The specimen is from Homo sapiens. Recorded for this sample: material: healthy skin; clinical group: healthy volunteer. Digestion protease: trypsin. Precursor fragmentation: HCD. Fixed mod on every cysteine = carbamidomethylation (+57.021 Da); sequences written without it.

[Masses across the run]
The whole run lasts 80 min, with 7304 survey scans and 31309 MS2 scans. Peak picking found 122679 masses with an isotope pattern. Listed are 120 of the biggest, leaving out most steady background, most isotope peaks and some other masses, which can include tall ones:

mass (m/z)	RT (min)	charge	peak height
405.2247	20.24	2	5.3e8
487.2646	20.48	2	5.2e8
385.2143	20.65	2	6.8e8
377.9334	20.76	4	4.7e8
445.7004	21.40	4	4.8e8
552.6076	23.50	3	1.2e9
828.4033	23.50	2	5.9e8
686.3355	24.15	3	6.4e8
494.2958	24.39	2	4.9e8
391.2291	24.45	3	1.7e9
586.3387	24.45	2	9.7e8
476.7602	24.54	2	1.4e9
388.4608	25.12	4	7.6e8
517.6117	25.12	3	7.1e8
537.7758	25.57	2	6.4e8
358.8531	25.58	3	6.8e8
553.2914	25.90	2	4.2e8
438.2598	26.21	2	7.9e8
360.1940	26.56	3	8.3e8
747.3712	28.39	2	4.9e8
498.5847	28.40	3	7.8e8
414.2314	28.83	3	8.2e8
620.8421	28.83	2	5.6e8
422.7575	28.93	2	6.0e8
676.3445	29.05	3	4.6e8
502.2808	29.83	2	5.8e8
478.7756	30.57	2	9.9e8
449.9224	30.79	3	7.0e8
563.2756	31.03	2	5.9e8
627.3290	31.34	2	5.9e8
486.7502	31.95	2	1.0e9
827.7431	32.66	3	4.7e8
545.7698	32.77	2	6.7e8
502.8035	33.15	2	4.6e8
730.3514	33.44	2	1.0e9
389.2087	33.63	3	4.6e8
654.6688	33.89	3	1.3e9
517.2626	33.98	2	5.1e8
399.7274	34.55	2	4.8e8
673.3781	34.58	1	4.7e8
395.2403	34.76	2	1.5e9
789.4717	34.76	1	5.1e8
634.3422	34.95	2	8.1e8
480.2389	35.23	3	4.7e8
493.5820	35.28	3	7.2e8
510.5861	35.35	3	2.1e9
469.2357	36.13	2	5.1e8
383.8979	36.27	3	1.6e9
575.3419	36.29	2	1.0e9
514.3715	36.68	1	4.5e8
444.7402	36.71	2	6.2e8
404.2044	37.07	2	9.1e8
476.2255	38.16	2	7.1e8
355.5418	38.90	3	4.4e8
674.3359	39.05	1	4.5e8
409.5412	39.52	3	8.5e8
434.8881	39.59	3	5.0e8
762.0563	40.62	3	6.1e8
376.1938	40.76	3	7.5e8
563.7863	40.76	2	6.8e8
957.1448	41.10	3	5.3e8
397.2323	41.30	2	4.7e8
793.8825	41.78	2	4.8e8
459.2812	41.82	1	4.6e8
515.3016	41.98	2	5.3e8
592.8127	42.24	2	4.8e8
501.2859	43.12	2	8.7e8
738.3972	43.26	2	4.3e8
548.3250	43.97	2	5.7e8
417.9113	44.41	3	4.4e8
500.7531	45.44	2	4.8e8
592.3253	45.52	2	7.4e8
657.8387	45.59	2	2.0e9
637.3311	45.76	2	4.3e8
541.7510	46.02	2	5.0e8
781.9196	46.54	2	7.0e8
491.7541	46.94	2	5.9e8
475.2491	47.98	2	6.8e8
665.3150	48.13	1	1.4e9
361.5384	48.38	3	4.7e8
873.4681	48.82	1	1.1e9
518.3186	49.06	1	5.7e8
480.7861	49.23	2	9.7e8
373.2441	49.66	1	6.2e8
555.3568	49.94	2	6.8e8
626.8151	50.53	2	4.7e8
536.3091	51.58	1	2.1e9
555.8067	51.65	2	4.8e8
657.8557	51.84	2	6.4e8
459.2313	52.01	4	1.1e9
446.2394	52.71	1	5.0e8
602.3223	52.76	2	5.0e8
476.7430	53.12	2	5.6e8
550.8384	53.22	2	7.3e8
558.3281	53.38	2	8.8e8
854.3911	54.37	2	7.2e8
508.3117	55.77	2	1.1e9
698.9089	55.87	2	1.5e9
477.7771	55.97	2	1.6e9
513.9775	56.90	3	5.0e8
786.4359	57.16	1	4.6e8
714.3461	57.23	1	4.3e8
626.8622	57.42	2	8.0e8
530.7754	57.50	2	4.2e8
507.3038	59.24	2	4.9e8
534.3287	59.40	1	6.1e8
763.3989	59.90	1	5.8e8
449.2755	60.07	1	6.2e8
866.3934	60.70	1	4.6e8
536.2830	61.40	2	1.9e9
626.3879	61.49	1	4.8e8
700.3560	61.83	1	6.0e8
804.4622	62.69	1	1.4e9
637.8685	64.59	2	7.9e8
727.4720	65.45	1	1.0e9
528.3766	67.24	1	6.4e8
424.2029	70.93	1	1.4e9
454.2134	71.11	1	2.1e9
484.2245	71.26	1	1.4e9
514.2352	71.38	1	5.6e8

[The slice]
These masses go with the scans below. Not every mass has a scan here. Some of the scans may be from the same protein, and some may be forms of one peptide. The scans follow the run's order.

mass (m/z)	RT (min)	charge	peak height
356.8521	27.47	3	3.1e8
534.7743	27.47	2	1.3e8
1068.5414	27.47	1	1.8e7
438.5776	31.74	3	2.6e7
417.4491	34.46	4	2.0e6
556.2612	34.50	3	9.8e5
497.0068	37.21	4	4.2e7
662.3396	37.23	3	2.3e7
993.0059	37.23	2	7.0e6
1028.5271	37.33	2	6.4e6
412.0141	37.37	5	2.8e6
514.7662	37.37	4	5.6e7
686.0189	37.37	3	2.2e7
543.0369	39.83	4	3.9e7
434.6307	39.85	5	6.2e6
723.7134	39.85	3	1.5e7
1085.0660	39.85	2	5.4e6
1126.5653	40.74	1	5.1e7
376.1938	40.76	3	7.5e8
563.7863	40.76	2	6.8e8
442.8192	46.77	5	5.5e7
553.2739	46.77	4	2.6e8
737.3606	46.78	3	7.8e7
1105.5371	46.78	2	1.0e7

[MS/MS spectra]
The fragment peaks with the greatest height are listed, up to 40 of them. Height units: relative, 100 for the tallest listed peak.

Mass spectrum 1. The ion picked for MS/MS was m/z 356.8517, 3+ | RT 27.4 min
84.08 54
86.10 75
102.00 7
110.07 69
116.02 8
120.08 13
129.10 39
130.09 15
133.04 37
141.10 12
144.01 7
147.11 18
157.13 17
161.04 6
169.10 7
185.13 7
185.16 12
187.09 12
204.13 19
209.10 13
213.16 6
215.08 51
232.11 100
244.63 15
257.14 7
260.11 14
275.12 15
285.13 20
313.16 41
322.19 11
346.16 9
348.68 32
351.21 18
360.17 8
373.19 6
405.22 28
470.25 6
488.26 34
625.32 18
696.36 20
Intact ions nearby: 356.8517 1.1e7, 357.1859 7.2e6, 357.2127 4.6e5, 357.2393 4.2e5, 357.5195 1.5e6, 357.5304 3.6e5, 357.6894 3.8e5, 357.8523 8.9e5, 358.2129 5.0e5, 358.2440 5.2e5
Assignment: CVLAHHFGK - 99%
From: Hemoglobin subunit beta (HBB, P68871) (or a close relative)
Fragment matches:
- y1, 147.11
- y2, 204.13
- y3, 351.21
- y4, 488.26
- y4(2+), 244.63
- y5, 625.32
- y5(2+), 313.16
- y6, 696.36
- y6(2+), 348.68
- y7(2+), 405.22
- b2, 260.11
- b3, 373.19
- y1-H2O, 129.10
- y1-NH3, 130.09
- y4-H2O, 470.25
- a1, 133.04
- a2, 232.11
- internal LA-CO, 157.13
- internal LA, 185.13
- internal VL-CO, 185.16
- internal AH, 209.10
- internal VL, 213.16
- internal HF-CO, 257.14
- internal HH, 275.12
- internal HF, 285.13
- internal LAH, 322.19
- internal AHH, 346.16
- Imm-K-NH3, 84.08
- Imm-L/I, 86.10
- Imm-H, 110.07
- Imm-F, 120.08

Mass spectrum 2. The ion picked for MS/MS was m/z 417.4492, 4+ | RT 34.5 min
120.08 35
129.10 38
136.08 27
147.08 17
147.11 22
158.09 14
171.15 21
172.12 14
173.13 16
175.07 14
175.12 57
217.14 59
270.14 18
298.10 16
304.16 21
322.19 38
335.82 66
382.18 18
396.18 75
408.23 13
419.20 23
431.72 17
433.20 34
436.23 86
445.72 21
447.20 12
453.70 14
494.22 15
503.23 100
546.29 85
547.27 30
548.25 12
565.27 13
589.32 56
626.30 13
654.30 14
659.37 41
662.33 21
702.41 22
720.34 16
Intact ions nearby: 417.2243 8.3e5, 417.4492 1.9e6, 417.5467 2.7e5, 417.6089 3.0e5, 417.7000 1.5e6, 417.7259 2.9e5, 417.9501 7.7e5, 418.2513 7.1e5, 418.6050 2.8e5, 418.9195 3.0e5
Assignment: HCDKLHVDPENFR - 99%
From: Hemoglobin subunit beta (HBB, P68871) (or a close relative)
Fragment matches:
- y1, 175.12
- y2, 322.19
- y3, 436.23
- y4, 565.27
- y5, 662.33
- b2, 298.10
- b5, 654.30
- b6(2+), 396.18
- b7(2+), 445.72
- b8(2+), 503.23
- b8(3+), 335.82
- y1-NH3, 158.09
- y3-NH3, 419.20
- y4-NH3, 548.25
- a5, 626.30
- Imm-F, 120.08

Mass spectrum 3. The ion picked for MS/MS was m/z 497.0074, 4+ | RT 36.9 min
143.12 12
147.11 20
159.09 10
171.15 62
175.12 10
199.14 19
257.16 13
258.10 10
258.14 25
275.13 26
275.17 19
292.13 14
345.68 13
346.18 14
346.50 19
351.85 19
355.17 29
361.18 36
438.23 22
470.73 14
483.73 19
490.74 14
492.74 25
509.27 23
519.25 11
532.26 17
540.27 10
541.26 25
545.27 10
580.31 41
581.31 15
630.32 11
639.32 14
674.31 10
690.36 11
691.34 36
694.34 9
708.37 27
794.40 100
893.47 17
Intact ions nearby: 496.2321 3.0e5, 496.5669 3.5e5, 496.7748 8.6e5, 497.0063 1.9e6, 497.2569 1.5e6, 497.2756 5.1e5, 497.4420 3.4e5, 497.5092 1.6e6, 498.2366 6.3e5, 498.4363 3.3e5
Assignment: HHFGKEFTPPVQAAYQK - 99%
From: Hemoglobin subunit beta (HBB, P68871) (or a close relative)
Fragment matches:
- y1, 147.11
- y2, 275.17
- y3, 438.23
- y4, 509.27
- y5, 580.31
- y6, 708.37
- b2, 275.13
- b8(2+), 492.74
- b9(2+), 541.26
- b9(3+), 361.18
- b11(2+), 639.32
- y2-H2O, 257.16
- y2-NH3, 258.14
- y6-NH3, 691.34
- y6-NH3(2+), 346.18
- b8-H2O(2+), 483.73
- b9-H2O(2+), 532.26
- b11-H2O(2+), 630.32
- internal YQ, 292.13

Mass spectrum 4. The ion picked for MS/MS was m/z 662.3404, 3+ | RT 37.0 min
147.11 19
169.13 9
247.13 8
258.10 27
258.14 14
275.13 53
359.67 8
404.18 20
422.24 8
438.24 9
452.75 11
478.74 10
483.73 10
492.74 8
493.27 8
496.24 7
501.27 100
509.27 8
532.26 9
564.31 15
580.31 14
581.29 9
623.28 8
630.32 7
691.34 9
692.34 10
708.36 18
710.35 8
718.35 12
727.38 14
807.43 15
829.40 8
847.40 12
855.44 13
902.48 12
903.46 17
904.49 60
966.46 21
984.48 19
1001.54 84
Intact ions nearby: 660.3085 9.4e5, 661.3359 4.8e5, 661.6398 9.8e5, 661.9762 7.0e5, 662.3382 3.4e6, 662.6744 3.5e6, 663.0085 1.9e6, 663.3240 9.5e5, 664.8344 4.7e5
The same neutral mass as scan 3, in a different charge state and at about the same time. The peaks in common include scan 3's b2, y1, y3, y4, y5 and y6.
Assignment: HHFGKEFTPPVQAAYQK - 99%
From: Hemoglobin subunit beta (HBB, P68871) (or a close relative)
Fragment matches:
- y1, 147.11
- y3, 438.24
- y4, 509.27
- y5, 580.31
- y6, 708.36
- y7, 807.43
- y8, 904.49
- y8(2+), 452.75
- y9, 1001.54
- y9(2+), 501.27
- b2, 275.13
- b8, 984.48
- y2-NH3, 258.14
- y6-NH3, 691.34
- b3-H2O, 404.18
- b6-H2O, 718.35
- b6-H2O(2+), 359.67
- b8-H2O, 966.46
- b8-H2O(2+), 483.73
- b9-H2O(2+), 532.26
- b11-H2O(2+), 630.32
- b15-NH3(2+), 847.40
- a2, 247.13
- internal PPVQ, 422.24
- internal PPVQAA, 564.31

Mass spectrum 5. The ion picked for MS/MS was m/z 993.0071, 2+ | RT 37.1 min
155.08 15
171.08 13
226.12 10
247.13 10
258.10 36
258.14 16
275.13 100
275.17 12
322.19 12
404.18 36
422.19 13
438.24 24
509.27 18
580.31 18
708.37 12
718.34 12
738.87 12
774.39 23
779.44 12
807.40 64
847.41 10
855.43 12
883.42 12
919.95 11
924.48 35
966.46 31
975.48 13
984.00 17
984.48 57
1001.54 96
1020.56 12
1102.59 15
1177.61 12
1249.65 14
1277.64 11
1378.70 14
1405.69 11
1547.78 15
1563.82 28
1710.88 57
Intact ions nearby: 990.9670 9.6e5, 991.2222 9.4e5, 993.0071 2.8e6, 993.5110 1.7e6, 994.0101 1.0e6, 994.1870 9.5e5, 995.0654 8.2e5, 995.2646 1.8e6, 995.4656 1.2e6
Same neutral mass as scan 4, in a different charge state and at about the same time. The peaks in common include scan 4's b2, b8, y3, y4, y5, y6 and y9.
Assignment: HHFGKEFTPPVQAAYQK - 99%
From: Hemoglobin subunit beta (HBB, P68871) (or a close relative)
Fragment matches:
- y2, 275.17
- y3, 438.24
- y4, 509.27
- y5, 580.31
- y6, 708.37
- y9, 1001.54
- y10, 1102.59
- y11, 1249.65
- y12, 1378.70
- y14, 1563.82
- y15, 1710.88
- y16(2+), 924.48
- b2, 275.13
- b3, 422.19
- b7, 883.42
- b8, 984.48
- b11, 1277.64
- b12, 1405.69
- b13(2+), 738.87
- b14, 1547.78
- b14(2+), 774.39
- b16(2+), 919.95
- y2-NH3, 258.14
- b3-H2O, 404.18
- b6-H2O, 718.34
- b8-H2O, 966.46
- b15-NH3(2+), 847.41
- a2, 247.13
- a7, 855.43
- precursor-H2O(2+), 984.00

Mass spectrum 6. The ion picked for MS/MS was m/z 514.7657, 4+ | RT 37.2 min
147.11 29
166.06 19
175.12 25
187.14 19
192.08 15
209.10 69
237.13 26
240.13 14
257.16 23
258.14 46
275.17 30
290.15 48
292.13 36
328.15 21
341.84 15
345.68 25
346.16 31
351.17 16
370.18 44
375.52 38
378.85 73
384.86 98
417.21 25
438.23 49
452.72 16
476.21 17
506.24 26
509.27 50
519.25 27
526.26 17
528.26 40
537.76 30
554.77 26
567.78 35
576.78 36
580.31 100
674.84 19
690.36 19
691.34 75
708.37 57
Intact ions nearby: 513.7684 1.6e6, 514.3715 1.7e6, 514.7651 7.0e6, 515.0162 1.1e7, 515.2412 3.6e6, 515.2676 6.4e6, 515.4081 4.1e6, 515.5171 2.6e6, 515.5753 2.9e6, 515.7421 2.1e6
Relative to scan 3, the neutral mass is about 71.03 Da heavier. The peaks in common include scan 3's y1, y2, y3, y4, y5 and y6. Moved by the same mass, divided by the ion's charge: that scan's b2 to 346.16 (b3 here), b8(2+) to 528.26 (b9(2+) here), b9(2+) to 576.78 (b10(2+) here), b9(3+) to 384.86 (b10(3+) here), b11(2+) to 674.84 (b12(2+) here).
Assignment: AHHFGKEFTPPVQAAYQK - 99%
From: Hemoglobin subunit beta (HBB, P68871) (or a close relative)
Fragment matches:
- y1, 147.11
- y2, 275.17
- y3, 438.23
- y4, 509.27
- y5, 580.31
- y6, 708.37
- b2, 209.10
- b3, 346.16
- b9(2+), 528.26
- b10(2+), 576.78
- b10(3+), 384.86
- b12(2+), 674.84
- y2-H2O, 257.16
- y2-NH3, 258.14
- y6-NH3, 691.34
- b3-H2O, 328.15
- b9-H2O(2+), 519.25
- b10-H2O(2+), 567.78
- internal YQ, 292.13

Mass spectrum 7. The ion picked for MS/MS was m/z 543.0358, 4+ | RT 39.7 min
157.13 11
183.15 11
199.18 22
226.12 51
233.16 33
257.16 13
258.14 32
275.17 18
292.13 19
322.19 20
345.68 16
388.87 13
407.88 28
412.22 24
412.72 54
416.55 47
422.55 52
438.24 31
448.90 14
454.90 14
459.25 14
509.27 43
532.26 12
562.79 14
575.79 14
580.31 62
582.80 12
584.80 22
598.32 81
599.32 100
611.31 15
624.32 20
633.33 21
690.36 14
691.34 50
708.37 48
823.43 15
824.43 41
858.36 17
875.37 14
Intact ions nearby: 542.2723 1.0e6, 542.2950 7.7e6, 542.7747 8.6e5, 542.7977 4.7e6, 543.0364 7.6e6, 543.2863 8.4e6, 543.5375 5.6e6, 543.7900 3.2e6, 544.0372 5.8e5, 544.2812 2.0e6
Relative to scan 6, this peptide measures about 113.08 Da heavier. The peaks in common include scan 6's y2, y3, y4, y5 and y6. Shifted by that mass, divided by the ion's charge: that scan's b2 to 322.19 (b3 here), b3 to 459.25 (b4 here), b9(2+) to 584.80 (b10(2+) here), b10(2+) to 633.33 (b11(2+) here), b10(3+) to 422.55 (b11(3+) here).
Assignment: LAHHFGKEFTPPVQAAYQK - 99%
From: Hemoglobin subunit beta (HBB, P68871) (or a close relative)
Fragment matches:
- y2, 275.17
- y3, 438.24
- y4, 509.27
- y5, 580.31
- y6, 708.37
- b3, 322.19
- b4, 459.25
- b10(2+), 584.80
- b11(2+), 633.33
- b11(3+), 422.55
- b12(3+), 454.90
- y2-H2O, 257.16
- y2-NH3, 258.14
- y6-NH3, 691.34
- b10-H2O(2+), 575.79
- b11-H2O(2+), 624.32
- a2, 157.13
- internal YQ, 292.13

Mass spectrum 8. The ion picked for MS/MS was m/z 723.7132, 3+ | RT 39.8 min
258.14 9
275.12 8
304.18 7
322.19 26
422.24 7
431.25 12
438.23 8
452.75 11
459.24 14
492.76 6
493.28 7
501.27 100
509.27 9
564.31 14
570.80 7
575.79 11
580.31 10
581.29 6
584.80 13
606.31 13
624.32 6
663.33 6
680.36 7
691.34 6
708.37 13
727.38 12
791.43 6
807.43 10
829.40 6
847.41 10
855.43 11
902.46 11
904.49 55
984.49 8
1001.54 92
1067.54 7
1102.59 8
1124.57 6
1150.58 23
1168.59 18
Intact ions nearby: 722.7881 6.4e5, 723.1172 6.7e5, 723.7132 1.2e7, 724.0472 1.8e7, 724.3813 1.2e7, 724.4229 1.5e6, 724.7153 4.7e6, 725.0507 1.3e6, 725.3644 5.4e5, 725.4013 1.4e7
The same neutral mass as scan 7, at another charge and at about the same time. The peaks in common include that scan's b3, b4, b10(2+), y3, y4, y5 and y6.
Assignment: LAHHFGKEFTPPVQAAYQK - 99%
From: Hemoglobin subunit beta (HBB, P68871) (or a close relative)
Fragment matches:
- y3, 438.23
- y4, 509.27
- y5, 580.31
- y6, 708.37
- y7, 807.43
- y8, 904.49
- y8(2+), 452.75
- y9, 1001.54
- y9(2+), 501.27
- y10, 1102.59
- b3, 322.19
- b4, 459.24
- b5, 606.31
- b6, 663.33
- b7, 791.43
- b9, 1067.54
- b10, 1168.59
- b10(2+), 584.80
- y2-NH3, 258.14
- y6-NH3, 691.34
- y9-NH3(2+), 492.76
- y17-NH3(2+), 984.49
- b3-H2O, 304.18
- b8-H2O, 902.46
- b10-H2O, 1150.58
- b10-H2O(2+), 575.79
- b11-H2O(2+), 624.32
- a4, 431.25
- internal HH, 275.12
- internal PPVQ, 422.24
- internal PPVQA, 493.28
- internal PPVQAA, 564.31

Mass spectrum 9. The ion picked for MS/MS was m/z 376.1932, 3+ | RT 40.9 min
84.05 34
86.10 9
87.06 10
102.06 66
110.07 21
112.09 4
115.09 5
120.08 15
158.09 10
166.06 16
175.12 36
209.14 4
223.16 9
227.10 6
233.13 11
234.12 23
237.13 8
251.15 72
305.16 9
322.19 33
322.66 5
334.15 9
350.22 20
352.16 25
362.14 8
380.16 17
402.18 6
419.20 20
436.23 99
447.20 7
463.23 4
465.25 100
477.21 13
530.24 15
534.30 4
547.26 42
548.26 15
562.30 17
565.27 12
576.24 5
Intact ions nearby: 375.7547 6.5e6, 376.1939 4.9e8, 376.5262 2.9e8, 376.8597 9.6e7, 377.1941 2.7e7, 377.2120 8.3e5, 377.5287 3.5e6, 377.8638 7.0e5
Compared with scan 2, the neutral mass is about 540.21 Da lighter. Shared peaks include scan 2's y1, y2, y3 and y4. Shifted by that mass, divided by the ion's charge: scan 2's b8(2+) to 233.13 (b4(2+) here).
Assignment: LHVDPENFR - 99%
From: Hemoglobin subunit beta (HBB, P68871) (or a close relative)
Fragment matches:
- y1, 175.12
- y2, 322.19
- y3, 436.23
- y4, 565.27
- b2, 251.15
- b3, 350.22
- b4, 465.25
- b4(2+), 233.13
- b5, 562.30
- y1-NH3, 158.09
- y2-NH3, 305.16
- y3-NH3, 419.20
- y4-H2O, 547.26
- y5-H2O(2+), 322.66
- a2, 223.16
- a5, 534.30
- internal HV-CO, 209.14
- internal PE, 227.10
- internal HV, 237.13
- internal HVD, 352.16
- Imm-E-H2O, 84.05
- Imm-L/I, 86.10
- Imm-N, 87.06
- Imm-E, 102.06
- Imm-H, 110.07
- Imm-R-NH3, 112.09
- Imm-F, 120.08

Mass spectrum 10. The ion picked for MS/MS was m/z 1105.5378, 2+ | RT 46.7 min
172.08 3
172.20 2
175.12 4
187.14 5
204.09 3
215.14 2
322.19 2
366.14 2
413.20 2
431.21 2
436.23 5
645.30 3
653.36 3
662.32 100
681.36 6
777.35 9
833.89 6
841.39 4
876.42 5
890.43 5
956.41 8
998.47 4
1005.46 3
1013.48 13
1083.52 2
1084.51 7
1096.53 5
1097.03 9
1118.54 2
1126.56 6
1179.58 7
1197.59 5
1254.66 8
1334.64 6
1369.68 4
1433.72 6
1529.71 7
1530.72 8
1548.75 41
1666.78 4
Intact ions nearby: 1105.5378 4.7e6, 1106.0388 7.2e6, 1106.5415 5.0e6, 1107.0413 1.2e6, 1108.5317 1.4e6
Relative to scan 2, the neutral mass is about 543.29 Da heavier. Recurring here: scan 2's y1, y2, y3 and y5. Moved by the same mass: scan 2's b2 to 841.39 (b7 here), b5 to 1197.59 (b10 here).
Assignment: TLSELHCDKLHVDPENFR - 99%
From: Hemoglobin subunit beta (HBB, P68871) (or a close relative)
Fragment matches:
- y1, 175.12
- y2, 322.19
- y3, 436.23
- y5, 662.32
- y6, 777.35
- y7, 876.42
- y8, 1013.48
- y9, 1126.56
- y10, 1254.66
- y11, 1369.68
- y12, 1529.71
- y13, 1666.78
- y13(2+), 833.89
- y14(2+), 890.43
- y16(2+), 998.47
- b2, 215.14
- b4, 431.21
- b6, 681.36
- b7, 841.39
- b8, 956.41
- b9, 1084.51
- b10, 1197.59
- b11, 1334.64
- b12, 1433.72
- b13, 1548.75
- y5-NH3, 645.30
- b4-H2O, 413.20
- b10-H2O, 1179.58
- b13-H2O, 1530.72
- a2, 187.14
- a6, 653.36
- precursor-H2O(2+), 1096.53
- precursor-NH3(2+), 1097.03

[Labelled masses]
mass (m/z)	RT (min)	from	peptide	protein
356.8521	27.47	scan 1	CVLAHHFGK	HBB (or a close relative)
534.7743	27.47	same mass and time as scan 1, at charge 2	CVLAHHFGK	HBB (or a close relative)
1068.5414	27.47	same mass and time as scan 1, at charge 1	CVLAHHFGK	HBB (or a close relative)
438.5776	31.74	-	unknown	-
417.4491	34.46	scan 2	HCDKLHVDPENFR	HBB (or a close relative)
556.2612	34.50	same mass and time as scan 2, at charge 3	HCDKLHVDPENFR	HBB (or a close relative)
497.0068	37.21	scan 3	HHFGKEFTPPVQAAYQK	HBB (or a close relative)
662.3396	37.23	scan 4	HHFGKEFTPPVQAAYQK	HBB (or a close relative)
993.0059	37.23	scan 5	HHFGKEFTPPVQAAYQK	HBB (or a close relative)
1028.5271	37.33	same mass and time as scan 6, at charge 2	AHHFGKEFTPPVQAAYQK	HBB (or a close relative)
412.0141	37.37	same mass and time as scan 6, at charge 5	AHHFGKEFTPPVQAAYQK	HBB (or a close relative)
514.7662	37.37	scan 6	AHHFGKEFTPPVQAAYQK	HBB (or a close relative)
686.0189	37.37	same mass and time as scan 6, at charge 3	AHHFGKEFTPPVQAAYQK	HBB (or a close relative)
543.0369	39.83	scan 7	LAHHFGKEFTPPVQAAYQK	HBB (or a close relative)
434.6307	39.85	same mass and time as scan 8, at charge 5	LAHHFGKEFTPPVQAAYQK	HBB (or a close relative)
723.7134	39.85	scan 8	LAHHFGKEFTPPVQAAYQK	HBB (or a close relative)
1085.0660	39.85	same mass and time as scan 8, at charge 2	LAHHFGKEFTPPVQAAYQK	HBB (or a close relative)
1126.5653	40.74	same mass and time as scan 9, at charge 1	LHVDPENFR	HBB (or a close relative)
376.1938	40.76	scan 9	LHVDPENFR	HBB (or a close relative)
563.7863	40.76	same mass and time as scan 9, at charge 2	LHVDPENFR	HBB (or a close relative)
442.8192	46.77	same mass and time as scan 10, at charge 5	TLSELHCDKLHVDPENFR	HBB (or a close relative)
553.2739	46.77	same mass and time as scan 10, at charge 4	TLSELHCDKLHVDPENFR	HBB (or a close relative)
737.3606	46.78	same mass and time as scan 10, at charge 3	TLSELHCDKLHVDPENFR	HBB (or a close relative)
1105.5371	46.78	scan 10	TLSELHCDKLHVDPENFR	HBB (or a close relative)

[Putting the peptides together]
- Scans 1, 2, 3, 4, 5, 6, 7, 8, 9 and 10: 7 peptides of Hemoglobin subunit beta (HBB, P68871). These scans cover residues 88-105 and 113-133 of its 147 residues. 2 of the peptides could also come from a close relative.